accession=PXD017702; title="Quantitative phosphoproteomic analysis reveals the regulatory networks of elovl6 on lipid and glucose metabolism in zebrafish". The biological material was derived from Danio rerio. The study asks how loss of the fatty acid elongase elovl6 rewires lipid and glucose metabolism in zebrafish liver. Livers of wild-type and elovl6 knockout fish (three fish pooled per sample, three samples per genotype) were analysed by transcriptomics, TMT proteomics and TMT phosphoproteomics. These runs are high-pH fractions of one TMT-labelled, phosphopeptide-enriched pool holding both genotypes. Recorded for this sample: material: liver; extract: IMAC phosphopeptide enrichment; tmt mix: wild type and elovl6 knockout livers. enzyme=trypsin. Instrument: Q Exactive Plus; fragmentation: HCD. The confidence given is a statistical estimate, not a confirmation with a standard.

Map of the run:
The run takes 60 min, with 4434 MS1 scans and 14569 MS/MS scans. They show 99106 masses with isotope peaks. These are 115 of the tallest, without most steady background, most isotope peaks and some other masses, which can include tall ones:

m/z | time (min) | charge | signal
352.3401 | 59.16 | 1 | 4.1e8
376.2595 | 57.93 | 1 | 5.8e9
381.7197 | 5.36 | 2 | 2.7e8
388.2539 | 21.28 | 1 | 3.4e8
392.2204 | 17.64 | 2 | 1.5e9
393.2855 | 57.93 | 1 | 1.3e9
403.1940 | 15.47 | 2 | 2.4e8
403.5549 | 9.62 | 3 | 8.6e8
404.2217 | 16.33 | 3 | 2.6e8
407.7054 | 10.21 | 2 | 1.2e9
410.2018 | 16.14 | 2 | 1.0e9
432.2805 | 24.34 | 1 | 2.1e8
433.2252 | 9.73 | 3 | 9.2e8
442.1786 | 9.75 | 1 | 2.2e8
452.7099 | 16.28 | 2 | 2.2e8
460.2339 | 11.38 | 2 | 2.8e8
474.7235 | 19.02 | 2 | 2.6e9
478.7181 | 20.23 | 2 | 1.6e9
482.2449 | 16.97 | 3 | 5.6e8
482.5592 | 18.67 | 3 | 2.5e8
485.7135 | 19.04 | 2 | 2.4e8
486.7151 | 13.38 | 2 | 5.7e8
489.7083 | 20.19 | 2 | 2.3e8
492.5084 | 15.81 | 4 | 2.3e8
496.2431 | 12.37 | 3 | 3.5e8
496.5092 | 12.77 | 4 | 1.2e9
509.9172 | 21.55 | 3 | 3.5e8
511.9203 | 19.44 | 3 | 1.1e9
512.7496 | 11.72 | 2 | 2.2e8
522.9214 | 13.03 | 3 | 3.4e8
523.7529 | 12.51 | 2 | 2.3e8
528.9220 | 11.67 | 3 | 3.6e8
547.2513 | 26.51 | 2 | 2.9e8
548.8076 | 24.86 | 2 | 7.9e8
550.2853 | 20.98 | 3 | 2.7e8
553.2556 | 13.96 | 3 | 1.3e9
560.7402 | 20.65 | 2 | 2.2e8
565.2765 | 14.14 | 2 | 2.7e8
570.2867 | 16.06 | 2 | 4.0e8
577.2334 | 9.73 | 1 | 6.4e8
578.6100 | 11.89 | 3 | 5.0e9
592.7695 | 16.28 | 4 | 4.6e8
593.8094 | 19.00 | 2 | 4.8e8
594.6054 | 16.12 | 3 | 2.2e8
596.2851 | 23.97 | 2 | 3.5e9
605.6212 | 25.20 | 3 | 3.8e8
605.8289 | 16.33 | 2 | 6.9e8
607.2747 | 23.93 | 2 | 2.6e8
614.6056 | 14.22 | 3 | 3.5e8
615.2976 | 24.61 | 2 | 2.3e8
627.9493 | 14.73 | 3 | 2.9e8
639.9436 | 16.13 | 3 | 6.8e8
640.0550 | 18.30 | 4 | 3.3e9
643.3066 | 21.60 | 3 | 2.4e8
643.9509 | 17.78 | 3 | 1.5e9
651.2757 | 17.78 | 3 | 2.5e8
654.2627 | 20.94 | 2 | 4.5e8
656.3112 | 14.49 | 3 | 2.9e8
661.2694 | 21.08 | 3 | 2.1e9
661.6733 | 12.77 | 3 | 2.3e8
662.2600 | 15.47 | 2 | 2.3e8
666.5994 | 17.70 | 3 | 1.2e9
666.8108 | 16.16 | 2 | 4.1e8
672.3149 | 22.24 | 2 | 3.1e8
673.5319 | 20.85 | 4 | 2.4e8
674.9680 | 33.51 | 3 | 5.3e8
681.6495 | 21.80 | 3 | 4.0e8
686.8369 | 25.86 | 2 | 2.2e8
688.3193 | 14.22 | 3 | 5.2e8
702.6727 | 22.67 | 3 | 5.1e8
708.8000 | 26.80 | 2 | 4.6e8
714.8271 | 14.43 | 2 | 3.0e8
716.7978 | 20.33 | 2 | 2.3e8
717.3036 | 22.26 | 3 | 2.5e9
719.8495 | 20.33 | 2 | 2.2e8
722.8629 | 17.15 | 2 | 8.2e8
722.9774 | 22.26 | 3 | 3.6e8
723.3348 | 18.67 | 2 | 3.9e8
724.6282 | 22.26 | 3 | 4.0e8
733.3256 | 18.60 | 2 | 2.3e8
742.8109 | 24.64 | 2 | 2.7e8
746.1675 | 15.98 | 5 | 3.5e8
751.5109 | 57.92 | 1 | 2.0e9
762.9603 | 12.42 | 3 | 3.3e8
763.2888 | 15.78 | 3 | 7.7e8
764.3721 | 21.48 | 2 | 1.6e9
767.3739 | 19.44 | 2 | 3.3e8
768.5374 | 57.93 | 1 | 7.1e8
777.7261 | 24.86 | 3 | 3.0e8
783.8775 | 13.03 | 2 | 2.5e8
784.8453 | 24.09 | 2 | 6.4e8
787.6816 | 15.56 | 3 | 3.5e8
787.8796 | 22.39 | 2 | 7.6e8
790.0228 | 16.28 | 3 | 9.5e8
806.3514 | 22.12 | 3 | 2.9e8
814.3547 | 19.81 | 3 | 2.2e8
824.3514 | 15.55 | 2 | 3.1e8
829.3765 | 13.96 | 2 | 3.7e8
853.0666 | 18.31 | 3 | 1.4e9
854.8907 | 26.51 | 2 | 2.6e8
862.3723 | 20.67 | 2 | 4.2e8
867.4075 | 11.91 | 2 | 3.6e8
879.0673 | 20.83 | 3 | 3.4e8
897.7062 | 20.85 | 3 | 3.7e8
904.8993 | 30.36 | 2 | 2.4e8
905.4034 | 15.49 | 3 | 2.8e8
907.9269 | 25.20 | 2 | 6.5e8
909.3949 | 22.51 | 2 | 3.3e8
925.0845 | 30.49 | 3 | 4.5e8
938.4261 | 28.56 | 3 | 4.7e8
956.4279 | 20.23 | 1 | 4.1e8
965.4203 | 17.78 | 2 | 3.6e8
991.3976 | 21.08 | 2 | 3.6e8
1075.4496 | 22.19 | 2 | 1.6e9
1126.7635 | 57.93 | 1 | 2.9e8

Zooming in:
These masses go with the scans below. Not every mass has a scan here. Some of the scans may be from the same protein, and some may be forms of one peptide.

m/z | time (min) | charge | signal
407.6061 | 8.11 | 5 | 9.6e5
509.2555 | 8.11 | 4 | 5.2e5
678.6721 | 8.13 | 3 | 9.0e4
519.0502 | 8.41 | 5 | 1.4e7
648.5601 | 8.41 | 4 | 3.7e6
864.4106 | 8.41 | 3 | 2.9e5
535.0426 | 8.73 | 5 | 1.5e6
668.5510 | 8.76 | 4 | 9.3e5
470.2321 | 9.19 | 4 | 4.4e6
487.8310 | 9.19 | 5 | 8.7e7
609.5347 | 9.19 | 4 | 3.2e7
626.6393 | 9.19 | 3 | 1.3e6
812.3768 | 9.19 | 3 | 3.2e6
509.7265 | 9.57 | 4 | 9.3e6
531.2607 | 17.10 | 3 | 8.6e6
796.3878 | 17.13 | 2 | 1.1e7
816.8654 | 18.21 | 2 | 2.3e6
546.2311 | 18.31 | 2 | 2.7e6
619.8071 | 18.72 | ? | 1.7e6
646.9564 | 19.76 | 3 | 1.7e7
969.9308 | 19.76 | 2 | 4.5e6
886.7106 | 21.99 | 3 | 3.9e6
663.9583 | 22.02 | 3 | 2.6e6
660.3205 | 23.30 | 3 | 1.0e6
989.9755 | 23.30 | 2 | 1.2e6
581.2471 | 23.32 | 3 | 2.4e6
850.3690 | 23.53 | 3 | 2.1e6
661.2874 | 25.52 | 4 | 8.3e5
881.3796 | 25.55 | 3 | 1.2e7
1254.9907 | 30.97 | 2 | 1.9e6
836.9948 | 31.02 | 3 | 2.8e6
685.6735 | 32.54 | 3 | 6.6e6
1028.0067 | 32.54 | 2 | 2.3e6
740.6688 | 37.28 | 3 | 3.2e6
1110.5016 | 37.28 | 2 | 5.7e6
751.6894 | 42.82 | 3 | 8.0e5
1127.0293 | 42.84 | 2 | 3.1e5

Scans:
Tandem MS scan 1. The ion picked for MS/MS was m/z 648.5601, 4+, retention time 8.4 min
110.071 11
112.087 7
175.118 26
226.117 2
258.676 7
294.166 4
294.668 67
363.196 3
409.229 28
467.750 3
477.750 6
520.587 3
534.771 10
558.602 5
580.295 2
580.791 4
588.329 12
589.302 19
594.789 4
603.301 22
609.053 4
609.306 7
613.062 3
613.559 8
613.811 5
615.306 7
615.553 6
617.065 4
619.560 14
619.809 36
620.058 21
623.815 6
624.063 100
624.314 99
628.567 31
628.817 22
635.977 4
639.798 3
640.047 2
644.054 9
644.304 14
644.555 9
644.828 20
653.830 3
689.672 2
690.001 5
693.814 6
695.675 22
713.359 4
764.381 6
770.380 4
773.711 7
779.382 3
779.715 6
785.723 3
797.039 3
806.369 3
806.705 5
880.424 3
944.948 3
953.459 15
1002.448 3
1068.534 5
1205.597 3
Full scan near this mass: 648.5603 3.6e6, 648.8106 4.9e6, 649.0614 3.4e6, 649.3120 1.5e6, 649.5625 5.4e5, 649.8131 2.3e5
Ion assignments: 175.118 is y1; 409.229 is y3; 693.814 is y11²⁺; 1002.448 is y16²⁺; 588.329 is b3; 294.668 is b3²⁺; 363.196 is b4²⁺; 477.750 is b6²⁺; 1068.534 is b7; 534.771 is b7²⁺; 1205.597 is b8; 603.301 is b8²⁺; 520.587 is b11³⁺; 558.602 is b12³⁺; 806.369 is b18³⁺; 294.166 is y2-H2O; 467.750 is y8-H3PO4²⁺; 644.828 is y11-H3PO4²⁺; 713.359 is y12-H3PO4²⁺; 770.380 is y13-H3PO4²⁺; 953.459 is y16-H3PO4²⁺; 594.789 is b8-NH3²⁺; 624.063 is precursor-H3PO4⁴⁺; 644.054 is precursor-H2O⁴⁺; 644.304 is precursor-NH3⁴⁺; 226.117 is PQ internal; 110.071 is Imm-H; 112.087 is Imm-R-NH3; 624.314 is precursor-H3PO4⁴⁺ M+1; 644.555 is precursor-NH3⁴⁺ M+1; 806.705 is b18³⁺ M+1
First choice: (+229.16)-RSDHTQNHPQENVSRS(+79.97)PHR, 85% / (+229.16)-RSDHTQNHPQENVS(+79.97)RSPHR, 15%
Source protein: Splicing factor U2AF subunit (u2af2b, A0A0R4IMP0)

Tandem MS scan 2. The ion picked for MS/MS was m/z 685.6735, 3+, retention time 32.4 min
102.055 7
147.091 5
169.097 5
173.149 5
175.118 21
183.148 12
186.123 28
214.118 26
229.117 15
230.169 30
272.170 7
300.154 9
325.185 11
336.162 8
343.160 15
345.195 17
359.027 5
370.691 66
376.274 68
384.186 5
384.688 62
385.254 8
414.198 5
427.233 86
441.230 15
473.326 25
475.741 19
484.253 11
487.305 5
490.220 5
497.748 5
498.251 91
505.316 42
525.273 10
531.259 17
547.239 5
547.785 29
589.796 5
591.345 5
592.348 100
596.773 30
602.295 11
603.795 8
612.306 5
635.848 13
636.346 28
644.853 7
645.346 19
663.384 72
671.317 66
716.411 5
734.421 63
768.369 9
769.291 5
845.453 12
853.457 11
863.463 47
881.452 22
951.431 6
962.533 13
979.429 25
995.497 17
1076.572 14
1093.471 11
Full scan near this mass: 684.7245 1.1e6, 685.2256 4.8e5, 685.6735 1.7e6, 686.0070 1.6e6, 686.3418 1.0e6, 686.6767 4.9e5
Ion assignments: 376.274 is y1; 505.316 is y2; 592.348 is y3; 663.384 is y4; 734.421 is y5; 863.463 is y6; 962.533 is y7; 1076.572 is y8; 345.195 is b1; 531.259 is b3; 602.295 is b4; 769.291 is b5; 979.429 is b7; 1093.471 is b8; 487.305 is y2-H2O; 716.411 is y5-H2O; 845.453 is y6-H2O; 671.317 is b5-H3PO4; 768.369 is b6-H3PO4; 881.452 is b7-H3PO4; 995.497 is b8-H3PO4; 951.431 is a7; 186.123 is NV-CO internal; 214.118 is NV internal; 229.117 is VE internal; 300.154 is VEA internal; 325.185 is PIN internal; 343.160 is NVE internal; 414.198 is NVEA internal; 102.055 is Imm-E; 230.169 is whole tag
First choice: (+229.16)-N(+0.98)GEAS(+79.97)PINVEAASEK(+229.16), 90%
Source protein: E3 ubiquitin-protein ligase RING2 (rnf2, Q803I4)

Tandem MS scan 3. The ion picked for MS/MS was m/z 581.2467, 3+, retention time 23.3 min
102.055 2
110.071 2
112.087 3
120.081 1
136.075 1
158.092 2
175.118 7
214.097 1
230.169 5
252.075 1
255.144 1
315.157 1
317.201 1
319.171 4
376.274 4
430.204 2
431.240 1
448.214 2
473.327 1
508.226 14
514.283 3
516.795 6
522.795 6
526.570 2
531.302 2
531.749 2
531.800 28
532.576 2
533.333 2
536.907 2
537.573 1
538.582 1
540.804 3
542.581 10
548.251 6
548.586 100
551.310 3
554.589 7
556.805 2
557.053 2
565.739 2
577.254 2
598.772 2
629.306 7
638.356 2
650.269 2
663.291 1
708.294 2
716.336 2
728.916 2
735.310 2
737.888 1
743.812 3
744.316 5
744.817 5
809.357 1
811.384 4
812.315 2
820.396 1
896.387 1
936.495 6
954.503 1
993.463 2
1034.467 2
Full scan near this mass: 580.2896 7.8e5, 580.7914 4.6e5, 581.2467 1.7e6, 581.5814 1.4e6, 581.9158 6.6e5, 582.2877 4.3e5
Ion assignments: no ion series assigned
First choice: unknown

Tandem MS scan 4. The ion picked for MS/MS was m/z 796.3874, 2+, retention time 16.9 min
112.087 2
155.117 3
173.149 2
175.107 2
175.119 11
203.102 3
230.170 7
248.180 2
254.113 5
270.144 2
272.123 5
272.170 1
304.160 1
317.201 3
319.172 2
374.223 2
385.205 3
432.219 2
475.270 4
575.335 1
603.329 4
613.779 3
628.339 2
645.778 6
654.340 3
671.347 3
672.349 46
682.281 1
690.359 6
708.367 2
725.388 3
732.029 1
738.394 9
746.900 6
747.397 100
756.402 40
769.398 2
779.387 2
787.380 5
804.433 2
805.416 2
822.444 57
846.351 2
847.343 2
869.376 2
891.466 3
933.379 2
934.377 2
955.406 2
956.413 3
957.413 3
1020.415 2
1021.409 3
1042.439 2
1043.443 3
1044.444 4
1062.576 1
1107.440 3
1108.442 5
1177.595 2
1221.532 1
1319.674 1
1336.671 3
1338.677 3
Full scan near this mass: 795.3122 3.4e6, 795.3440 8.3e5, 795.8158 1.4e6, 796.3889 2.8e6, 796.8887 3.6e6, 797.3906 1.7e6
Ion assignments: 175.119 is y1; 304.160 is y2; 432.219 is y3; 628.339 is y5; 725.388 is y6; 822.444 is y7; 317.201 is b1; 374.223 is b2; 475.270 is b3; 603.329 is b4; 708.367 is y6-NH3; 804.433 is y7-H2O; 805.416 is y7-NH3; 891.466 is y8-H3PO4; 1177.595 is y11-H3PO4; 672.349 is b5-H3PO4; 769.398 is b6-H3PO4; 1062.576 is b9-H3PO4; 1319.674 is b11-H3PO4; 575.335 is a4; 747.397 is precursor-H3PO4²⁺; 787.380 is precursor-H2O²⁺; 112.087 is Imm-R-NH3; 230.170 is whole tag
First choice: (+229.16)-SGTQS(+79.97)PPPVQER, 99%
Source protein: La-related protein 4B isoform X3 (larp4b, A0AB32TF50)

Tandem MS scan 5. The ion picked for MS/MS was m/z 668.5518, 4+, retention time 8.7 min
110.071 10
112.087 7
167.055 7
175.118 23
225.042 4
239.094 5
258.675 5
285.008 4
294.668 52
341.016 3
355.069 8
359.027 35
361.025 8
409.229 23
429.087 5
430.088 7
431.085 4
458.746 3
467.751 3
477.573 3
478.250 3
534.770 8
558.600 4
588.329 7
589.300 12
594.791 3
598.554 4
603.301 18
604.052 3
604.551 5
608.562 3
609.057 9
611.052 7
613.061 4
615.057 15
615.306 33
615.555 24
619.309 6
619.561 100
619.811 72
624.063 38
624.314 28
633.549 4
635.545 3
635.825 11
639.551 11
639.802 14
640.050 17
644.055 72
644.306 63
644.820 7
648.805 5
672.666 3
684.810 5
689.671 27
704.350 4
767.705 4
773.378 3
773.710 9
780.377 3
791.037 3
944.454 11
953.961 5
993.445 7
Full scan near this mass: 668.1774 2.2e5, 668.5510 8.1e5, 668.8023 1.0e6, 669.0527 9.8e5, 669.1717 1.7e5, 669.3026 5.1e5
Compared with scan 1, the neutral mass is about 79.97 Da heavier. Recurring here: that scan's b3, b3²⁺, b7²⁺, b8²⁺, b12³⁺, y1 and y3.
Ion assignments: 175.118 is y1; 409.229 is y3; 588.329 is b3; 294.668 is b3²⁺; 534.770 is b7²⁺; 603.301 is b8²⁺; 477.573 is b10³⁺; 780.377 is b11²⁺; 558.600 is b12³⁺; 478.250 is y4-H3PO4; 684.810 is y11-H3PO4²⁺; 993.445 is y16-H3PO4²⁺; 594.791 is b8-NH3²⁺; 644.055 is precursor-H3PO4⁴⁺; 110.071 is Imm-H; 112.087 is Imm-R-NH3; 644.306 is precursor-H3PO4⁴⁺ M+1
First choice: (+229.16)-RSDHTQNHPQENVS(+79.97)RS(+79.97)PHR, 99%
Source protein: Splicing factor U2AF subunit (u2af2b, A0A0R4IMP0)

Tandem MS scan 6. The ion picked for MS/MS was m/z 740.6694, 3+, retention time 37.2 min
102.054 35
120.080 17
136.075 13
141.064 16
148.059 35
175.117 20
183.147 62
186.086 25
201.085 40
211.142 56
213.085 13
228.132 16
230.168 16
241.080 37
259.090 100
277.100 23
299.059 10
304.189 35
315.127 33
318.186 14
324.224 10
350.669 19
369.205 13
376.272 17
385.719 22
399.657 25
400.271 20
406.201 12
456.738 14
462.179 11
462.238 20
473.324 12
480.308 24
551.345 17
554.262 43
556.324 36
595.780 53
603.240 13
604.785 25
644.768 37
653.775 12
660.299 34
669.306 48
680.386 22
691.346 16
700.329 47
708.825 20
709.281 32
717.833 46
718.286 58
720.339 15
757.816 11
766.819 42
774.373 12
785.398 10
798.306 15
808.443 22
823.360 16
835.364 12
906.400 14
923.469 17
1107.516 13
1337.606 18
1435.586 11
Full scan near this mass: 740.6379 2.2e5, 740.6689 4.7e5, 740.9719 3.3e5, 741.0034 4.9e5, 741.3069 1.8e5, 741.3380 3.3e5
Ion assignments: 148.059 is y1; 277.100 is y2; 462.179 is y5; 785.398 is y8; 480.308 is b2; 551.345 is b3; 680.386 is b4; 369.205 is b5²⁺; 808.443 is b6; 923.469 is b7; 462.238 is b7²⁺; 653.775 is b10²⁺; 1435.586 is b11; 766.819 is b12²⁺; 823.360 is b13²⁺; 259.090 is y2-H2O; 1107.516 is b9-H3PO4; 554.262 is b9-H3PO4²⁺; 604.785 is b10-H3PO4²⁺; 644.768 is b10-H2O²⁺; 1337.606 is b11-H3PO4; 669.306 is b11-H3PO4²⁺; 717.833 is b12-H3PO4²⁺; 757.816 is b12-H2O²⁺; 774.373 is b13-H3PO4²⁺; 183.147 is PL-CO internal; 186.086 is GGA internal; 201.085 is AE internal; 211.142 is PL internal; 228.132 is IGG internal; 315.127 is GGAE internal; 324.224 is PLI internal; 102.054 is Imm-E; 230.168 is whole tag
First choice: (+229.16)-LHAEGADS(+79.97)DTEPLIGGAEE, 99%
Source protein: Transmembrane protein 127 (LOC101884896, A0AC58JN44)

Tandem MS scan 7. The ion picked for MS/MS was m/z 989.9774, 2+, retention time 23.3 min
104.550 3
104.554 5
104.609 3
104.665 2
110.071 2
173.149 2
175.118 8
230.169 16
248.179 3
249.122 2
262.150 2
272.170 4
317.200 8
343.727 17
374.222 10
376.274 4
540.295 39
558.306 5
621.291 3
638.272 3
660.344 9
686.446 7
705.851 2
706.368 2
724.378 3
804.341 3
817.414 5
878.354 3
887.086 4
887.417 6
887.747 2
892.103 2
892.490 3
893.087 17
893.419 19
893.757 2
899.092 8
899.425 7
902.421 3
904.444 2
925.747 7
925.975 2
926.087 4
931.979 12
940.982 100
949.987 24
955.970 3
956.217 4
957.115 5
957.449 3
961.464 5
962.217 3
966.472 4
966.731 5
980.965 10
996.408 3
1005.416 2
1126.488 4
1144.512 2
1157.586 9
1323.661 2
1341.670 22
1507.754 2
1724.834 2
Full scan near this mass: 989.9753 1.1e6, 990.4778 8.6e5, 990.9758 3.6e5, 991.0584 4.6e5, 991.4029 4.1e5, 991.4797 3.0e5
Ion assignments: 175.118 is y1; 262.150 is y2; 621.291 is y6; 817.414 is y8; 904.444 is y9; 961.464 is y10; 1157.586 is y12; 1341.670 is y14; 317.200 is b1; 374.222 is b2; 638.272 is b4; 887.417 is y9-NH3; 1323.661 is y14-H2O; 705.851 is y15-H3PO4²⁺; 1507.754 is y16-H3PO4; 540.295 is b4-H3PO4; 724.378 is b6-H3PO4; 804.341 is b6-H2O; 1144.512 is b10-H2O; 940.982 is precursor-H3PO4²⁺; 980.965 is precursor-H2O²⁺; 230.169 is whole tag
First choice: (+229.16)-SGPS(+79.97)PSPVGSPVGSSQSR, 98%
Source protein: AT-rich interactive domain-containing protein 1B isoform X1 (arid1b, A0A8M2B773)

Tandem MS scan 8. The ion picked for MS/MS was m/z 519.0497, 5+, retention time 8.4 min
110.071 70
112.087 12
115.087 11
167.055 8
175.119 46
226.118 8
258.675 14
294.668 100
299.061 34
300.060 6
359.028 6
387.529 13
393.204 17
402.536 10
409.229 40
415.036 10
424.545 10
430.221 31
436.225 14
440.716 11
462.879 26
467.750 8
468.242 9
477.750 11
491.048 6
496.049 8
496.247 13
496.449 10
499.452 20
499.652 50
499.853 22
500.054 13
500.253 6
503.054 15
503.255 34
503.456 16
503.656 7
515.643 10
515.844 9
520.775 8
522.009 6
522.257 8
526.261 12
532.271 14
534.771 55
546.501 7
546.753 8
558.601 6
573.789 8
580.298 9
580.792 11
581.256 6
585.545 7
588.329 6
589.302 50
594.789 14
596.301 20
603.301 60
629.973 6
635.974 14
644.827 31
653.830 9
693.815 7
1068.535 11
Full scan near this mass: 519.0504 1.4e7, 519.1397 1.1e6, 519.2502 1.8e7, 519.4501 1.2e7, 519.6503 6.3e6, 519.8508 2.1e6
The same neutral mass as scan 1, at another charge and at about the same time. Recurring here: that scan's b6²⁺, b7, b7²⁺, b8²⁺, b12³⁺, y1, y3 and y11²⁺.
Ion assignments: 175.119 is y1; 409.229 is y3; 581.256 is y9²⁺; 693.815 is y11²⁺; 462.879 is y11³⁺; 588.329 is b3; 294.668 is b3²⁺; 477.750 is b6²⁺; 1068.535 is b7; 534.771 is b7²⁺; 603.301 is b8²⁺; 402.536 is b8³⁺; 558.601 is b12³⁺; 467.750 is y8-H3PO4²⁺; 532.271 is y9-H3PO4²⁺; 596.301 is y10-H3PO4²⁺; 644.827 is y11-H3PO4²⁺; 526.261 is b7-NH3²⁺; 594.789 is b8-NH3²⁺; 499.452 is precursor-H3PO4⁵⁺; 515.643 is precursor-NH3⁵⁺; 226.118 is PQ internal; 110.071 is Imm-H; 112.087 is Imm-R-NH3; 499.652 is precursor-H3PO4⁵⁺ M+1; 499.853 is precursor-H3PO4⁵⁺ M+2; 500.054 is precursor-H3PO4⁵⁺ M+3; 515.844 is precursor-NH3⁵⁺ M+1
First choice: (+229.16)-RSDHTQNHPQENVSRS(+79.97)PHR, 90% / (+229.16)-RSDHTQNHPQENVS(+79.97)RSPHR, 10%
Source protein: Splicing factor U2AF subunit (u2af2b, A0A0R4IMP0)

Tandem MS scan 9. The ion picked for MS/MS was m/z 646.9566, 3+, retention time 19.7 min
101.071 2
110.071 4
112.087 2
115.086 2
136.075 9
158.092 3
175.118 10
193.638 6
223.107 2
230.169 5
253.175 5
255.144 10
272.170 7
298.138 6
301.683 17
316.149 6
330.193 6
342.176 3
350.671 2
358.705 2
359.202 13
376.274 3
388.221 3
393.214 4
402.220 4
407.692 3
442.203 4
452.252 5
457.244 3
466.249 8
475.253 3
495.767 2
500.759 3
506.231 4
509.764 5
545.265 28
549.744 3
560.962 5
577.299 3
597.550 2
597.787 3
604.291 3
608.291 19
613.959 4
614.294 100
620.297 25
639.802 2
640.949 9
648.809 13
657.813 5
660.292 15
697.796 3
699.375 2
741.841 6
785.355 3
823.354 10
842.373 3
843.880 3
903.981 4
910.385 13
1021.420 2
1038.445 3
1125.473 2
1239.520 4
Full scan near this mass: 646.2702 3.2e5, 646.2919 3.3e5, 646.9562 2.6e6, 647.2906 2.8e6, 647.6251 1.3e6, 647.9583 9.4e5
Ion assignments: 175.118 is y1; 272.170 is y2; 359.202 is y3; 545.265 is y5; 660.292 is y6; 823.354 is y7; 910.385 is y8; 1038.445 is y9; 1125.473 is y10; 1239.520 is y12; 193.638 is b1²⁺; 350.671 is b3²⁺; 407.692 is b5²⁺; 697.796 is b10²⁺; 158.092 is y1-NH3; 255.144 is y2-NH3; 342.176 is y3-NH3; 1021.420 is y9-NH3; 301.683 is b3-H3PO4²⁺; 330.193 is b4-H3PO4²⁺; 358.705 is b5-H3PO4²⁺; 402.220 is b6-H3PO4²⁺; 442.203 is b6-H2O²⁺; 466.249 is b7-H3PO4²⁺; 506.231 is b7-H2O²⁺; 509.764 is b8-H3PO4²⁺; 549.744 is b8-H2O²⁺; 648.809 is b10-H3PO4²⁺; 741.841 is b12-H3PO4²⁺; 785.355 is b13-H3PO4²⁺; 614.294 is precursor-H3PO4³⁺; 640.949 is precursor-H2O³⁺; 101.071 is Imm-Q; 112.087 is Imm-R-NH3; 136.075 is Imm-Y; 230.169 is whole tag
First choice: (+229.16)-RFS(+79.97)GGSQSYDGESPR, 99%
Source protein: CRK SH3-binding GNRP (rapgef1b, A0A8M9PTQ9)

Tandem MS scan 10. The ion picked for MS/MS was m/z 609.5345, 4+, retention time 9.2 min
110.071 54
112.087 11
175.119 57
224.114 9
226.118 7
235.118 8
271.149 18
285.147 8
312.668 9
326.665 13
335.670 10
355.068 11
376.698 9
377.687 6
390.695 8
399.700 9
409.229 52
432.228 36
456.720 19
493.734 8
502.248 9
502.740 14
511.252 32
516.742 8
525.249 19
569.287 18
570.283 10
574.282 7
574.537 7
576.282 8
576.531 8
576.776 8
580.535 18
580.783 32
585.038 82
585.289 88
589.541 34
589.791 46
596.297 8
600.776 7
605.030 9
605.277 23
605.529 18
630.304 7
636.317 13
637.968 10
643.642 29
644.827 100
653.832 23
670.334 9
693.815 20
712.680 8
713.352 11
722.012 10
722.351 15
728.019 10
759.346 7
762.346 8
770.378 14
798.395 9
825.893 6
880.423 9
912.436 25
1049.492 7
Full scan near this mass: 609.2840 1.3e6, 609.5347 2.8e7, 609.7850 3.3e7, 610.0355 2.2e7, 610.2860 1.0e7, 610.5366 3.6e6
Relative to scan 1, this peptide measures about 156.10 Da lighter. The peaks in common include scan 1's y1, y3 and y11²⁺. Moved by the same mass, divided by the ion's charge: scan 1's b3 to 432.228 (b2 here), b4²⁺ to 285.147 (b3²⁺ here), b6²⁺ to 399.700 (b5²⁺ here), b7 to 912.436 (b6 here), b7²⁺ to 456.720 (b6²⁺ here).
Ion assignments: 175.119 is y1; 409.229 is y3; 516.742 is y8²⁺; 693.815 is y11²⁺; 762.346 is y12²⁺; 432.228 is b2; 569.287 is b3; 285.147 is b3²⁺; 670.334 is b4; 335.670 is b4²⁺; 798.395 is b5; 399.700 is b5²⁺; 912.436 is b6; 456.720 is b6²⁺; 1049.492 is b7; 525.249 is b7²⁺; 759.346 is b11²⁺; 596.297 is y10-H3PO4²⁺; 644.827 is y11-H3PO4²⁺; 713.352 is y12-H3PO4²⁺; 770.378 is y13-H3PO4²⁺; 326.665 is b4-H2O²⁺; 390.695 is b5-H2O²⁺; 585.038 is precursor-H3PO4⁴⁺; 605.030 is precursor-H2O⁴⁺; 605.277 is precursor-NH3⁴⁺; 226.118 is PQ internal; 235.118 is HP internal; 110.071 is Imm-H; 112.087 is Imm-R-NH3; 585.289 is precursor-H3PO4⁴⁺ M+1; 605.529 is precursor-NH3⁴⁺ M+1
First choice: (+229.16)-SDHTQNHPQENVSRS(+79.97)PHR, 90% / (+229.16)-SDHTQNHPQENVS(+79.97)RSPHR, 10%
Source protein: Splicing factor U2AF subunit (u2af2b, A0A0R4IMP0)

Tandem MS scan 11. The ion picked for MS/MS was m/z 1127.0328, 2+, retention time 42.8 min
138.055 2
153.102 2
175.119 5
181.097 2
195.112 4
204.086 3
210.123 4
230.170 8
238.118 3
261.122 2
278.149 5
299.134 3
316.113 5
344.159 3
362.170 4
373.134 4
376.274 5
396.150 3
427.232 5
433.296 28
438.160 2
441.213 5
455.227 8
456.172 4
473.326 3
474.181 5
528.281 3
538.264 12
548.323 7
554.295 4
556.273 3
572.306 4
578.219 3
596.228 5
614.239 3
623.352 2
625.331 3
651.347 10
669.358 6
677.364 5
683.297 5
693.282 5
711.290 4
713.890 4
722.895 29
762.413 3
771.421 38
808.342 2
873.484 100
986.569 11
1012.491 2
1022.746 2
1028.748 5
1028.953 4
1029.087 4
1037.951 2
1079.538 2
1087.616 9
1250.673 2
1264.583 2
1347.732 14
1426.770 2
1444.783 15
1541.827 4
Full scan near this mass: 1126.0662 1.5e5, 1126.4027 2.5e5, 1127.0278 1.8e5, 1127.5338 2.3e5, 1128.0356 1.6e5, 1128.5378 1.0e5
Ion assignments: 376.274 is y1; 433.296 is y2; 548.323 is y3; 677.364 is y4; 873.484 is y6; 986.569 is y7; 1087.616 is y8; 1250.673 is y9; 1347.732 is y10; 1444.783 is y11; 722.895 is y11²⁺; 1541.827 is y12; 771.421 is y12²⁺; 316.113 is b3; 373.134 is b4; 474.181 is b5; 1426.770 is y11-H2O; 713.890 is y11-H2O²⁺; 762.413 is y12-H2O²⁺; 456.172 is b5-H2O; 614.239 is b7-H3PO4; 711.290 is b8-H3PO4; 808.342 is b9-H3PO4; 195.112 is PP internal; 261.122 is PY internal; 344.159 is PYT-H2O internal; 362.170 is PYT internal; 455.227 is PPPY internal; 556.273 is PPPYT internal; 572.306 is PPYTI internal; 669.358 is PPPYTI internal; 230.170 is whole tag
First choice: (+42.01)-SADGTGT(+79.97)PPPYTIPVEDGK(+229.16), 95%
Source protein: LITAF domain-containing protein isoform X1 (si:ch211-157c3.4, A0AC58IVT3)

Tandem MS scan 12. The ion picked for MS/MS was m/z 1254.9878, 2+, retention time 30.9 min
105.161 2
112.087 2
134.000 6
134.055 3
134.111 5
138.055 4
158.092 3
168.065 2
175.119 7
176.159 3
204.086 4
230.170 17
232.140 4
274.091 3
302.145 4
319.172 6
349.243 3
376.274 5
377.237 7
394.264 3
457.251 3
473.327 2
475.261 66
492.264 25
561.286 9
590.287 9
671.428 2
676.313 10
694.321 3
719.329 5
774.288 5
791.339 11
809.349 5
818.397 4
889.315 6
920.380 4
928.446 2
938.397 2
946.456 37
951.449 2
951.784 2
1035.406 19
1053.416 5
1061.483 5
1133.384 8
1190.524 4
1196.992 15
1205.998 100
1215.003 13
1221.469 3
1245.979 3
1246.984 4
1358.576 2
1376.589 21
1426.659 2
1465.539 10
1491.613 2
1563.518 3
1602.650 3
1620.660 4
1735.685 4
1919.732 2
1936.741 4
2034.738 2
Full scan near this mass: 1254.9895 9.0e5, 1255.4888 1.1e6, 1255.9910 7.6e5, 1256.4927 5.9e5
Ion assignments: 175.119 is y1; 232.140 is y2; 319.172 is y3; 475.261 is y5; 590.287 is y6; 719.329 is y7; 818.397 is y8; 946.456 is y10; 1061.483 is y11; 1190.524 is y12; 1376.589 is y14; 1491.613 is y15; 1620.660 is y16; 1735.685 is y17; 377.237 is b1; 492.264 is b2; 774.288 is b4; 889.315 is b5; 1133.384 is b7; 1563.518 is b11; 158.092 is y1-NH3; 302.145 is y3-NH3; 457.251 is y5-H2O; 928.446 is y10-H2O; 1358.576 is y14-H2O; 1602.650 is y16-H2O; 1919.732 is y19-H3PO4; 561.286 is b3-H3PO4; 676.313 is b4-H3PO4; 791.339 is b5-H3PO4; 920.380 is b6-H3PO4; 1035.406 is b7-H3PO4; 1221.469 is b9-H3PO4; 1465.539 is b11-H3PO4; 1936.741 is b16-H3PO4; 349.243 is a1; 1205.998 is precursor-H3PO4²⁺; 1245.979 is precursor-H2O²⁺; 112.087 is Imm-R-NH3; 230.170 is whole tag
First choice: (+229.16)-FDS(+79.97)DDEDGEEDGAVEDGVSGR, 99%
Source protein: Arginine/serine-rich protein PNISR isoform X1 (pnisr, A0AC58HGZ0)

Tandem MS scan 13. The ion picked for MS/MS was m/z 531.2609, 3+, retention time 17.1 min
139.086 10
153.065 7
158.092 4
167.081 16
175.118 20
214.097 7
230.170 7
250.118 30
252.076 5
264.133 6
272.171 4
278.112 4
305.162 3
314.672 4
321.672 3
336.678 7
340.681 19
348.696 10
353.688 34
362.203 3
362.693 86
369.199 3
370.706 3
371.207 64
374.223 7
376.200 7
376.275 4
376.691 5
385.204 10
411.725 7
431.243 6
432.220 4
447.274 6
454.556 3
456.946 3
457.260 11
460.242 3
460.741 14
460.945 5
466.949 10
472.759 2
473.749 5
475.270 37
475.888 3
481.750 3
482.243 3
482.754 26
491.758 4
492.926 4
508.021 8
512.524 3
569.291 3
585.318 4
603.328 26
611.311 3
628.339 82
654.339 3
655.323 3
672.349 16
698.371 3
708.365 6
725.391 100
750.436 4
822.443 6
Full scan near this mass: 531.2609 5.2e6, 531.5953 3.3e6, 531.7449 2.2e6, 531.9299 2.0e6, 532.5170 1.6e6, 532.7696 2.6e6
Same neutral mass as scan 4, at another charge and at about the same time. The peaks in common include scan 4's b2, b3, b4, y1, y3, y5, y6 and y7.
Ion assignments: 175.118 is y1; 432.220 is y3; 628.339 is y5; 314.672 is y5²⁺; 725.391 is y6; 822.443 is y7; 411.725 is y7²⁺; 374.223 is b2; 475.270 is b3; 603.328 is b4; 158.092 is y1-NH3; 611.311 is y5-NH3; 708.365 is y6-NH3; 457.260 is b3-H2O; 585.318 is b4-H2O; 672.349 is b5-H3PO4; 447.274 is a3; 230.170 is whole tag
First choice: (+229.16)-SGTQS(+79.97)PPPVQER, 99%
Source protein: La-related protein 4B isoform X3 (larp4b, A0AB32TF50)

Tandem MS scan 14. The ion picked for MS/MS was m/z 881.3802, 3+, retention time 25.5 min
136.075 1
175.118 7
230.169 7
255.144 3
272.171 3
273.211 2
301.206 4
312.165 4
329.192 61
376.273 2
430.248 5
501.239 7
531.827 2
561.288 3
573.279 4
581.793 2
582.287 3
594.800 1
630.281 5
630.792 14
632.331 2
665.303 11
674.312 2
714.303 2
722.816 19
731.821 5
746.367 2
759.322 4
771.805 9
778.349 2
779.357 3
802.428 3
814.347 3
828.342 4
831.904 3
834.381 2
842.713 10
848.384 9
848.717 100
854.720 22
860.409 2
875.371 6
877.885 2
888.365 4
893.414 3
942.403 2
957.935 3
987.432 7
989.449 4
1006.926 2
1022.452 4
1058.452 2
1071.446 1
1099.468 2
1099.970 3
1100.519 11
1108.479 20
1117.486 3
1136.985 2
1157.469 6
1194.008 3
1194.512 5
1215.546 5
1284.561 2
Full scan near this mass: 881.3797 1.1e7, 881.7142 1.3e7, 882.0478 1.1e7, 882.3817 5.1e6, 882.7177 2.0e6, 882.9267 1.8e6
Ion assignments: 175.118 is y1; 272.171 is y2; 329.192 is y3; 501.239 is y5; 630.281 is y6; 759.322 is y7; 888.365 is y8; 987.432 is y9; 1100.519 is y10; 1215.546 is y11; 301.206 is b1; 430.248 is b2; 561.288 is b3; 632.331 is b4; 746.367 is b5; 860.409 is b6; 989.449 is b7; 573.279 is b8²⁺; 630.792 is b9²⁺; 771.805 is b11²⁺; 828.342 is b12²⁺; 877.885 is b13²⁺; 942.403 is b14²⁺; 1006.926 is b15²⁺; 1071.446 is b16²⁺; 1157.469 is b18²⁺; 255.144 is y2-NH3; 312.165 is y3-NH3; 1284.561 is y12-H3PO4; 778.349 is y14-H3PO4²⁺; 665.303 is b10-H3PO4²⁺; 722.816 is b11-H3PO4²⁺; 779.357 is b12-H3PO4²⁺; 893.414 is b14-H3PO4²⁺; 957.935 is b15-H3PO4²⁺; 1022.452 is b16-H3PO4²⁺; 1108.479 is b18-H3PO4²⁺; 1136.985 is b19-H3PO4²⁺; 273.211 is a1; 848.717 is precursor-H3PO4³⁺; 875.371 is precursor-H2O³⁺; 230.169 is whole tag
First choice: (+229.16)-AEMANNERDS(+79.97)DIVEEEGDGPR, 99%
Source protein: Arginine/serine-rich protein PNISR isoform X1 (pnisr, A0AC58HGZ0)

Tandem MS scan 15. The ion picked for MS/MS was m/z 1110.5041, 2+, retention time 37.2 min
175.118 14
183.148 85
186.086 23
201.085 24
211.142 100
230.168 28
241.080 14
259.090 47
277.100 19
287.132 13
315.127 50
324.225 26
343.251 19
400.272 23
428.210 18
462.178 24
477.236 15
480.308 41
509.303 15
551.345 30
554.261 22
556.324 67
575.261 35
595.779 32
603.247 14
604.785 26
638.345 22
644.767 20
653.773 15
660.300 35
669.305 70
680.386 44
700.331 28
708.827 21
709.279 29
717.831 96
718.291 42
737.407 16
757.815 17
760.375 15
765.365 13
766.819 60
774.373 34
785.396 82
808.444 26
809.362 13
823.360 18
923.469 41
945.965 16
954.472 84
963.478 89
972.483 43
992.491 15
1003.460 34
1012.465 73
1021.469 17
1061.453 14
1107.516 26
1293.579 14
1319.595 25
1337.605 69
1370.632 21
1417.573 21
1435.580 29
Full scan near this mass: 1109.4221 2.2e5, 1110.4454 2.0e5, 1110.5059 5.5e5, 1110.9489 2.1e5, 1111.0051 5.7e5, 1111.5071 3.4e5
Same neutral mass as scan 6, at another charge and at about the same time. Recurring here: that scan's b7, b10²⁺, b11, b12²⁺, b13²⁺, y2, y5 and y8.
Ion assignments: 277.100 is y2; 462.178 is y5; 575.261 is y6; 785.396 is y8; 343.251 is b1; 480.308 is b2; 551.345 is b3; 680.386 is b4; 737.407 is b5; 808.444 is b6; 923.469 is b7; 603.247 is b9²⁺; 653.773 is b10²⁺; 1435.580 is b11; 718.291 is b11²⁺; 766.819 is b12²⁺; 823.360 is b13²⁺; 259.090 is y2-H2O; 992.491 is b8-H3PO4; 1107.516 is b9-H3PO4; 554.261 is b9-H3PO4²⁺; 604.785 is b10-H3PO4²⁺; 644.767 is b10-H2O²⁺; 1337.605 is b11-H3PO4; 1417.573 is b11-H2O; 669.305 is b11-H3PO4²⁺; 717.831 is b12-H3PO4²⁺; 757.815 is b12-H2O²⁺; 774.373 is b13-H3PO4²⁺; 183.148 is PL-CO internal; 186.086 is GGA internal; 201.085 is AE internal; 211.142 is PL internal; 315.127 is GGAE internal; 324.225 is PLI internal; 509.303 is PLIGGA internal; 230.168 is whole tag
First choice: (+229.16)-LHAEGADS(+79.97)DTEPLIGGAEE, 99%
Source protein: Transmembrane protein 127 (LOC101884896, A0AC58JN44)

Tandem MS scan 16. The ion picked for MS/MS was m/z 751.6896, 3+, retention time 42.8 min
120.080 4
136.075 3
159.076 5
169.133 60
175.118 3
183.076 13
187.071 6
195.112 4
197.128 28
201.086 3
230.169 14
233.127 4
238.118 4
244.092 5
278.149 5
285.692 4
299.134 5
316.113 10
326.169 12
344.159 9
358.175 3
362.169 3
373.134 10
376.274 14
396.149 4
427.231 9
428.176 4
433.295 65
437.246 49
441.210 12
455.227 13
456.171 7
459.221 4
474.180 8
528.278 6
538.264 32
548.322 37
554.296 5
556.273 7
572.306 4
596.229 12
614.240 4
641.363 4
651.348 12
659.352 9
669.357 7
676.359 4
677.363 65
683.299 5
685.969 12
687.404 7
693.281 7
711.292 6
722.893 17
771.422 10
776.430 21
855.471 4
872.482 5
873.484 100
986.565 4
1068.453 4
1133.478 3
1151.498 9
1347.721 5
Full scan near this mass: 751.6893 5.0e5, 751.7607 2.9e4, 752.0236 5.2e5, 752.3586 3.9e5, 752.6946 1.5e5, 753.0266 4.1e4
The same neutral mass as scan 11, in a different charge state and at about the same time. Shared peaks include scan 11's y2, y3, y4, y6, y7, y10, y11²⁺ and y12²⁺.
Ion assignments: 376.274 is y1; 433.295 is y2; 548.322 is y3; 677.363 is y4; 776.430 is y5; 873.484 is y6; 437.246 is y6²⁺; 986.565 is y7; 1347.721 is y10; 722.893 is y11²⁺; 771.422 is y12²⁺; 201.086 is b2; 316.113 is b3; 373.134 is b4; 474.180 is b5; 659.352 is y4-H2O; 855.471 is y6-H2O; 183.076 is b2-H2O; 456.171 is b5-H2O; 614.240 is b7-H3PO4; 711.292 is b8-H3PO4; 1068.453 is b11-H3PO4; 159.076 is GT internal; 169.133 is PV-CO internal; 187.071 is AD internal; 195.112 is PP internal; 197.128 is PV internal; 244.092 is ADG internal; 326.169 is PVE internal; 344.159 is PYT-H2O internal; 358.175 is PPY internal; 362.169 is PYT internal; 455.227 is PPPY internal; 459.221 is PPYT internal; 556.273 is PPPYT internal; 572.306 is PPYTI internal; 669.357 is PPPYTI internal; 136.075 is Imm-Y; 230.169 is whole tag
First choice: (+42.01)-SADGTGT(+79.97)PPPYTIPVEDGK(+229.16), 98%
Source protein: LITAF domain-containing protein isoform X1 (si:ch211-157c3.4, A0AC58IVT3)

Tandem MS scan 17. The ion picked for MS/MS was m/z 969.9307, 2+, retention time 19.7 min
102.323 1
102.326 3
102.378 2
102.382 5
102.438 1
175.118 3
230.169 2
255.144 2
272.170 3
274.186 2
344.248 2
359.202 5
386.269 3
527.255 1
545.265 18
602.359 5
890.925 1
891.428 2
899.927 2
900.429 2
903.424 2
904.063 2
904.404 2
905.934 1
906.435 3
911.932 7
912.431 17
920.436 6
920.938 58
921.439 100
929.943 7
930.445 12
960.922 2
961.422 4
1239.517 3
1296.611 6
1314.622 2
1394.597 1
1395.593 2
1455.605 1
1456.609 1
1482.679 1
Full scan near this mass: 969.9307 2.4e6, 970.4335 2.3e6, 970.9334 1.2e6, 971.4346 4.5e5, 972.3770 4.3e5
Same neutral mass as scan 9, at another charge and at about the same time. The peaks in common include that scan's y1, y2, y3, y5 and y12.
Ion assignments: 175.118 is y1; 272.170 is y2; 359.202 is y3; 545.265 is y5; 1239.517 is y12; 386.269 is b1; 1394.597 is b10; 255.144 is y2-NH3; 527.255 is y5-H2O; 1455.605 is y14-H3PO4; 602.359 is b3-H3PO4; 1296.611 is b10-H3PO4; 1482.679 is b12-H3PO4; 920.938 is precursor-H3PO4²⁺; 960.922 is precursor-H2O²⁺; 961.422 is precursor-NH3²⁺; 230.169 is whole tag; 921.439 is precursor-H3PO4²⁺ M+1; 1395.593 is b10 M+1; 1456.609 is y14-H3PO4 M+1
First choice: (+229.16)-RFS(+79.97)GGSQSYDGESPR, 85%
Source protein: CRK SH3-binding GNRP (rapgef1b, A0A8M9PTQ9)

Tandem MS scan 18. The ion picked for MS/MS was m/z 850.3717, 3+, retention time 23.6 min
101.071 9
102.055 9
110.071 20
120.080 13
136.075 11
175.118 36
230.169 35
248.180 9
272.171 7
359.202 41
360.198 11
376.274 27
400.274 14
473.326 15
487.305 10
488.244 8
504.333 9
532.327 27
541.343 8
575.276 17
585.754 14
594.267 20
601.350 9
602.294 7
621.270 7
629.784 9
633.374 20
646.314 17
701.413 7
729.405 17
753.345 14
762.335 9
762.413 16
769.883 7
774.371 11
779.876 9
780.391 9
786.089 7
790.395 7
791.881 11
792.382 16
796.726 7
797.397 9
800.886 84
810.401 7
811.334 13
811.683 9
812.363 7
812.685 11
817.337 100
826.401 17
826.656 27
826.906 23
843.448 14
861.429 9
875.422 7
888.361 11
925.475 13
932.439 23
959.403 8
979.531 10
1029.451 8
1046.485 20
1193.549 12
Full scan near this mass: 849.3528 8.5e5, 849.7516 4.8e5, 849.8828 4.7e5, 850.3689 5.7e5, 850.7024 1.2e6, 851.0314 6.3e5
Ion assignments: 175.118 is y1; 359.202 is y3; 488.244 is y4; 575.276 is y5; 646.314 is y6; 774.371 is y7; 875.422 is y8; 932.439 is y9; 1046.485 is y10; 1193.549 is y11; 400.274 is b2; 487.305 is b3; 601.350 is b4; 729.405 is b5; 843.448 is b6; 1029.451 is y10-NH3; 701.413 is a5; 101.071 is Imm-Q; 102.055 is Imm-E; 120.080 is Imm-F; 230.169 is whole tag
First choice: (+229.16)-AVSNQNS(+79.97)C(+57.02)DAFNGTQASEPSR, 99%
Source protein: Tyrosine-protein kinase (yrk, A0AB13A7B9)

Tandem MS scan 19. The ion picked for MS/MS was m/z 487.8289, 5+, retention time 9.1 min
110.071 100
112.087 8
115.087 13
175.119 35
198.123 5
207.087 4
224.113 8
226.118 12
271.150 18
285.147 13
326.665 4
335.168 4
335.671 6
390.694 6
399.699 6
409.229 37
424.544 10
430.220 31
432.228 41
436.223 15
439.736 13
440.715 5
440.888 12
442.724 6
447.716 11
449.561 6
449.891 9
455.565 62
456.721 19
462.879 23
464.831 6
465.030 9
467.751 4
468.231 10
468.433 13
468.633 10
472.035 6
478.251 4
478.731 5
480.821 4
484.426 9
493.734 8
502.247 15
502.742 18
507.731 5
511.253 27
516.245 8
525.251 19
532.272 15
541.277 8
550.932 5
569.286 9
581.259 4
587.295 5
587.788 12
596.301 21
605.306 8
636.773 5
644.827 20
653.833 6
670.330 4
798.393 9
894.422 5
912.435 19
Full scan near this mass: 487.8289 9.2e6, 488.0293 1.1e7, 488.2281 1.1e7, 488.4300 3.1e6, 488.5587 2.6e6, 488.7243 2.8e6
Same neutral mass as scan 10, in a different charge state and at about the same time. Recurring here: scan 10's b4²⁺, b5, b5²⁺, b6, b6²⁺, b7²⁺, y1 and y3.
Ion assignments: 175.119 is y1; 409.229 is y3; 581.259 is y9²⁺; 462.879 is y11³⁺; 432.228 is b2; 569.286 is b3; 285.147 is b3²⁺; 670.330 is b4; 335.671 is b4²⁺; 798.393 is b5; 399.699 is b5²⁺; 912.435 is b6; 456.721 is b6²⁺; 525.251 is b7²⁺; 478.251 is y4-H3PO4; 467.751 is y8-H3PO4²⁺; 507.731 is y8-H2O²⁺; 532.272 is y9-H3PO4²⁺; 596.301 is y10-H3PO4²⁺; 636.773 is y10-NH3²⁺; 644.827 is y11-H3PO4²⁺; 326.665 is b4-H2O²⁺; 390.694 is b5-H2O²⁺; 894.422 is b6-H2O; 447.716 is b6-H2O²⁺; 516.245 is b7-H2O²⁺; 468.231 is precursor-H3PO4⁵⁺; 484.426 is precursor-NH3⁵⁺; 198.123 is PQ-CO internal; 226.118 is PQ internal; 110.071 is Imm-H; 112.087 is Imm-R-NH3; 468.433 is precursor-H3PO4⁵⁺ M+1; 468.633 is precursor-H3PO4⁵⁺ M+2
First choice: (+229.16)-SDHTQNHPQENVSRS(+79.97)PHR, 90% / (+229.16)-SDHTQNHPQENVS(+79.97)RSPHR, 10%
Source protein: Splicing factor U2AF subunit (u2af2b, A0A0R4IMP0)

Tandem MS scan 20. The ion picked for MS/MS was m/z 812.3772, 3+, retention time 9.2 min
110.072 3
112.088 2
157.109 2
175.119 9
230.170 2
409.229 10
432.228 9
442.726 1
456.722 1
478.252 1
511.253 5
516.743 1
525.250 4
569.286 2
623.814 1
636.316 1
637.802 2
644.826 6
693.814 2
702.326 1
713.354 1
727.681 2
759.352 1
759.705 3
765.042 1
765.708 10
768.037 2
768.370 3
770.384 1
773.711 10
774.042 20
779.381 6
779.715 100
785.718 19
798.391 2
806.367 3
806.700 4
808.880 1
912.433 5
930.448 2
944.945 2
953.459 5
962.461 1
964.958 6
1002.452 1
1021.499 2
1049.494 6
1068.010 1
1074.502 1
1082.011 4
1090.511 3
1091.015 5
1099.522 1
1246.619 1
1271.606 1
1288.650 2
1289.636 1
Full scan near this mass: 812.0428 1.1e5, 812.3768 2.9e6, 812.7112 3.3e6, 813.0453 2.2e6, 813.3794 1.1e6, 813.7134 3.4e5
The same neutral mass as scan 10, in a different charge state and at about the same time. Recurring here: that scan's b6²⁺, b7, b7²⁺, b11²⁺, y1, y3, y8²⁺ and y11²⁺.
Ion assignments: 175.119 is y1; 409.229 is y3; 516.743 is y8²⁺; 693.814 is y11²⁺; 1002.452 is y16²⁺; 432.228 is b2; 569.286 is b3; 798.391 is b5; 912.433 is b6; 456.722 is b6²⁺; 1049.494 is b7; 525.250 is b7²⁺; 637.802 is b9²⁺; 702.326 is b10²⁺; 759.352 is b11²⁺; 808.880 is b12²⁺; 930.448 is b14²⁺; 157.109 is y1-H2O; 478.252 is y4-H3PO4; 1288.650 is y11-H3PO4; 644.826 is y11-H3PO4²⁺; 713.354 is y12-H3PO4²⁺; 770.384 is y13-H3PO4²⁺; 953.459 is y16-H3PO4²⁺; 964.958 is b15-H3PO4²⁺; 1082.011 is b17-H3PO4²⁺; 1021.499 is a7; 779.715 is precursor-H3PO4³⁺; 806.367 is precursor-H2O³⁺; 806.700 is precursor-NH3³⁺; 110.072 is Imm-H; 112.088 is Imm-R-NH3; 230.170 is whole tag
First choice: (+229.16)-SDHTQNHPQENVSRS(+79.97)PHR, 98%
Source protein: Splicing factor U2AF subunit (u2af2b, A0A0R4IMP0)

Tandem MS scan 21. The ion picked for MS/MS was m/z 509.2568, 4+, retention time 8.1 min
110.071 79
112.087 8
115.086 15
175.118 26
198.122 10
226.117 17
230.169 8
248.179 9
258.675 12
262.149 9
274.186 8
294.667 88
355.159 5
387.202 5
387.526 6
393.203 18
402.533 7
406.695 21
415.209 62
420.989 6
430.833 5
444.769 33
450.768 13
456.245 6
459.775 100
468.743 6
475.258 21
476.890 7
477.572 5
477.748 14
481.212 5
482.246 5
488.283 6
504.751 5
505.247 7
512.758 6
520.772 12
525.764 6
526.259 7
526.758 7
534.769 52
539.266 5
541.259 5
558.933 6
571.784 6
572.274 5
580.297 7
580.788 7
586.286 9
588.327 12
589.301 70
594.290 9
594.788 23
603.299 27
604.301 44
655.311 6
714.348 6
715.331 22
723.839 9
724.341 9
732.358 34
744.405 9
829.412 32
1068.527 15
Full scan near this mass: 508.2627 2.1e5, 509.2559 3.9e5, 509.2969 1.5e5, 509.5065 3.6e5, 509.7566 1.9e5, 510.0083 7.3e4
Compared with scan 1, this peptide measures about 557.21 Da lighter. The peaks in common include that scan's b3, b3²⁺, b6²⁺, b7, b7²⁺, b8²⁺ and y1. Shifted by that mass, divided by the ion's charge: that scan's y11²⁺ to 415.209 (y7²⁺ here), y16²⁺ to 723.839 (y12²⁺ here).
Ion assignments: 175.118 is y1; 262.149 is y2; 475.258 is y4; 604.301 is y5; 732.358 is y6; 829.412 is y7; 415.209 is y7²⁺; 655.311 is y11²⁺; 723.839 is y12²⁺; 588.327 is b3; 294.667 is b3²⁺; 477.748 is b6²⁺; 1068.527 is b7; 534.769 is b7²⁺; 603.299 is b8²⁺; 402.533 is b8³⁺; 477.572 is b10³⁺; 586.286 is y5-H2O; 714.348 is y6-H2O; 715.331 is y6-NH3; 406.695 is y7-NH3²⁺; 468.743 is b6-H2O²⁺; 525.764 is b7-H2O²⁺; 526.259 is b7-NH3²⁺; 594.290 is b8-H2O²⁺; 594.788 is b8-NH3²⁺; 504.751 is precursor-H2O⁴⁺; 198.122 is PQ-CO internal; 226.117 is PQ internal; 355.159 is PQE internal; 481.212 is HTQN internal; 110.071 is Imm-H; 112.087 is Imm-R-NH3; 230.169 is whole tag; 526.758 is b7-NH3²⁺ M+1; 724.341 is y12²⁺ M+1
First choice: (+229.16)-RSDHTQNHPQENVSR, 99%
Source protein: Splicing factor U2AF subunit (u2af2b, A0A0R4IMP0)

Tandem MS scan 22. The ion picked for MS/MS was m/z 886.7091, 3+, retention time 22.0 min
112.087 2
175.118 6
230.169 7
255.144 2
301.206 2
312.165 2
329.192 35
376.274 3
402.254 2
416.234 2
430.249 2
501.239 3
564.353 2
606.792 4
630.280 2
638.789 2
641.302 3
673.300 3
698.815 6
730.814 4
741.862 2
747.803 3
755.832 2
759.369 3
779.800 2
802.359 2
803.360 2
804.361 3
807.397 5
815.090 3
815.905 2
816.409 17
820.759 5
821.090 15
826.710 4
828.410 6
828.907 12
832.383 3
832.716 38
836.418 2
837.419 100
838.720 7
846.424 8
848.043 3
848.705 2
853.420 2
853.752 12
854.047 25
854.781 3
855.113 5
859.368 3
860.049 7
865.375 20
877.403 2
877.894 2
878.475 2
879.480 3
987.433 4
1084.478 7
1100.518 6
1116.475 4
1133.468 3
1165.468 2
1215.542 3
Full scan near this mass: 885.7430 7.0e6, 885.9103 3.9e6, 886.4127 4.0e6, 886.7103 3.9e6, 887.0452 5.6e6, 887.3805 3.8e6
Relative to scan 14, this peptide measures about 15.99 Da heavier. The peaks in common include that scan's b2, y1, y3, y5, y6, y9, y10 and y11. Moved by the same mass, divided by the ion's charge: that scan's b9²⁺ to 638.789, b11²⁺ to 779.800, b18²⁺ to 1165.468.
Ion assignments: 175.118 is y1; 329.192 is y3; 501.239 is y5; 630.280 is y6; 987.433 is y9; 1100.518 is y10; 1215.542 is y11; 301.206 is b1; 430.249 is b2; 638.789 is b9²⁺; 779.800 is b11²⁺; 1165.468 is b18²⁺; 255.144 is y2-NH3; 312.165 is y3-NH3; 673.300 is b10-H3PO4²⁺; 730.814 is b11-H3PO4²⁺; 1116.475 is b18-H3PO4²⁺; 402.254 is a2; 854.047 is precursor-H3PO4³⁺; 865.375 is precursor-CH4SO³⁺; 112.087 is Imm-R-NH3; 230.169 is whole tag
First choice: (+229.16)-AEM(+15.99)ANNERDS(+79.97)DIVEEEGDGPR, 99%
Source protein: Arginine/serine-rich protein PNISR isoform X1 (pnisr, A0AC58HGZ0)

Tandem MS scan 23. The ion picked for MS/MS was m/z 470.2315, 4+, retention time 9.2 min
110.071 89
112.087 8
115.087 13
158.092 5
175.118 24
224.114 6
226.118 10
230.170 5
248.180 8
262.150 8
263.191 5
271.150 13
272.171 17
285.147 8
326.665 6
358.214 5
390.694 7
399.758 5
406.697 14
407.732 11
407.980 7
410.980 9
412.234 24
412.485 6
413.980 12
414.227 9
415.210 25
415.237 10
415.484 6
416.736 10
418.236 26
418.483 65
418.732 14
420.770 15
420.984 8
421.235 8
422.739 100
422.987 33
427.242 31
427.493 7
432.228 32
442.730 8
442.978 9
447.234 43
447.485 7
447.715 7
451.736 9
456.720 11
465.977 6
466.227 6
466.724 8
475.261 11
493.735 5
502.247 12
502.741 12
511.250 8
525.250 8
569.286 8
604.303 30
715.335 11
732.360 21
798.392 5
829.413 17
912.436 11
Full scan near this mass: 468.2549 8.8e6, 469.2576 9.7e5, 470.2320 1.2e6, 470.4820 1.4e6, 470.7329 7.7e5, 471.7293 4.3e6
Compared with scan 21, this peptide measures about 156.10 Da lighter. Recurring here: scan 21's y1, y2, y4, y5, y6, y7 and y7²⁺. Moved by the same mass, divided by the ion's charge: scan 21's b3 to 432.228 (b2 here), b7 to 912.436 (b6 here), b7²⁺ to 456.720 (b6²⁺ here), b8²⁺ to 525.250 (b7²⁺ here).
Ion assignments: 175.118 is y1; 262.150 is y2; 475.261 is y4; 604.303 is y5; 732.360 is y6; 829.413 is y7; 415.210 is y7²⁺; 432.228 is b2; 569.286 is b3; 285.147 is b3²⁺; 798.392 is b5; 912.436 is b6; 456.720 is b6²⁺; 525.250 is b7²⁺; 158.092 is y1-NH3; 715.335 is y6-NH3; 406.697 is y7-NH3²⁺; 326.665 is b4-H2O²⁺; 390.694 is b5-H2O²⁺; 447.715 is b6-H2O²⁺; 465.977 is precursor-NH3⁴⁺; 110.071 is Imm-H; 112.087 is Imm-R-NH3; 230.170 is whole tag; 466.227 is precursor-NH3⁴⁺ M+1
First choice: (+229.16)-SDHTQNHPQENVSR, 99%
Source protein: Splicing factor U2AF subunit (u2af2b, A0A0R4IMP0)

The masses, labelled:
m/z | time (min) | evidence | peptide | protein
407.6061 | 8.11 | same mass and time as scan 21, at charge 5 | (+229.16)-RSDHTQNHPQENVSR | u2af2b
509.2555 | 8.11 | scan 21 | (+229.16)-RSDHTQNHPQENVSR | u2af2b
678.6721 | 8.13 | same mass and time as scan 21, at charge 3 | (+229.16)-RSDHTQNHPQENVSR | u2af2b
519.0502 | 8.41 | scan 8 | (+229.16)-RSDHTQNHPQENVSRS(+79.97)PHR (site uncertain) | u2af2b
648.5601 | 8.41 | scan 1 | (+229.16)-RSDHTQNHPQENVSRS(+79.97)PHR (site uncertain) | u2af2b
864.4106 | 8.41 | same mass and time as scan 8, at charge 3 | (+229.16)-RSDHTQNHPQENVSRS(+79.97)PHR (site uncertain) | u2af2b
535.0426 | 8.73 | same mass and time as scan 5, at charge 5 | (+229.16)-RSDHTQNHPQENVS(+79.97)RS(+79.97)PHR | u2af2b
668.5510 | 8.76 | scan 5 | (+229.16)-RSDHTQNHPQENVS(+79.97)RS(+79.97)PHR | u2af2b
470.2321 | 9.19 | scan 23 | (+229.16)-SDHTQNHPQENVSR | u2af2b
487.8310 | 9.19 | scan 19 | (+229.16)-SDHTQNHPQENVSRS(+79.97)PHR (site uncertain) | u2af2b
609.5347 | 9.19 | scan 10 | (+229.16)-SDHTQNHPQENVSRS(+79.97)PHR (site uncertain) | u2af2b
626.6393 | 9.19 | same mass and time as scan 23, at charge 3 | (+229.16)-SDHTQNHPQENVSR | u2af2b
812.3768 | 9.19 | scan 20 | (+229.16)-SDHTQNHPQENVSRS(+79.97)PHR | u2af2b
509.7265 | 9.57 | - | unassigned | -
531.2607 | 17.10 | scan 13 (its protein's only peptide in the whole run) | (+229.16)-SGTQS(+79.97)PPPVQER | larp4b (rests on one peptide)
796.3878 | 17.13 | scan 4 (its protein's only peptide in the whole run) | (+229.16)-SGTQS(+79.97)PPPVQER | larp4b (rests on one peptide)
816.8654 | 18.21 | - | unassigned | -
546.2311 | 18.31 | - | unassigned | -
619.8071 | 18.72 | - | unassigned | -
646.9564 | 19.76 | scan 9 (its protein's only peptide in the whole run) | (+229.16)-RFS(+79.97)GGSQSYDGESPR | rapgef1b (rests on one peptide)
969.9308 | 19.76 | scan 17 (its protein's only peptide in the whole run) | (+229.16)-RFS(+79.97)GGSQSYDGESPR | rapgef1b (rests on one peptide)
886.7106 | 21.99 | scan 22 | (+229.16)-AEM(+15.99)ANNERDS(+79.97)DIVEEEGDGPR | pnisr
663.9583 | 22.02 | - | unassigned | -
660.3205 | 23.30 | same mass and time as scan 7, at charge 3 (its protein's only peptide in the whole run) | (+229.16)-SGPS(+79.97)PSPVGSPVGSSQSR | arid1b (rests on one peptide)
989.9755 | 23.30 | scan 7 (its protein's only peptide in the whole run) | (+229.16)-SGPS(+79.97)PSPVGSPVGSSQSR | arid1b (rests on one peptide)
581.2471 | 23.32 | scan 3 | unassigned | -
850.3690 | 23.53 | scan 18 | (+229.16)-AVSNQNS(+79.97)C(+57.02)DAFNGTQASEPSR | yrk
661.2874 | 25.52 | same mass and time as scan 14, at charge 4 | (+229.16)-AEMANNERDS(+79.97)DIVEEEGDGPR | pnisr
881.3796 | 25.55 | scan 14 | (+229.16)-AEMANNERDS(+79.97)DIVEEEGDGPR | pnisr
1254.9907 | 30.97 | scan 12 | (+229.16)-FDS(+79.97)DDEDGEEDGAVEDGVSGR | pnisr
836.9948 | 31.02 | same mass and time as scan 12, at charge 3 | (+229.16)-FDS(+79.97)DDEDGEEDGAVEDGVSGR | pnisr
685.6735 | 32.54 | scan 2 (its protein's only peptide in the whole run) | (+229.16)-N(+0.98)GEAS(+79.97)PINVEAASEK(+229.16) | rnf2 (rests on one peptide)
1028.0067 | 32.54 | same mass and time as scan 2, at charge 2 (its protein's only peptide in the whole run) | (+229.16)-N(+0.98)GEAS(+79.97)PINVEAASEK(+229.16) | rnf2 (rests on one peptide)
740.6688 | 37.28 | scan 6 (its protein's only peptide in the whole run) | (+229.16)-LHAEGADS(+79.97)DTEPLIGGAEE | Transmembrane protein 127 (A0AC58JN44) (rests on one peptide)
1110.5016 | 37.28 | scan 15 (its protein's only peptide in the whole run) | (+229.16)-LHAEGADS(+79.97)DTEPLIGGAEE | Transmembrane protein 127 (A0AC58JN44) (rests on one peptide)
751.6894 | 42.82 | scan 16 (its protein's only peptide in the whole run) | (+42.01)-SADGTGT(+79.97)PPPYTIPVEDGK(+229.16) | si:ch211-157c3.4 (rests on one peptide)
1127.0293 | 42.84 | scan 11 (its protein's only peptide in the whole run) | (+42.01)-SADGTGT(+79.97)PPPYTIPVEDGK(+229.16) | si:ch211-157c3.4 (rests on one peptide)

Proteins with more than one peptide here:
- Scans 1, 5, 8, 10, 19, 20, 21 and 23: 4 peptides of Splicing factor U2AF subunit (u2af2b, A0A0R4IMP0). These scans cover residues 67-85 of its 480 residues.
- Scans 12, 14 and 22: 2 peptides of Arginine/serine-rich protein PNISR isoform X1 (pnisr, A0AC58HGZ0). These scans cover residues 270-290 and 297-317 of its 819 residues.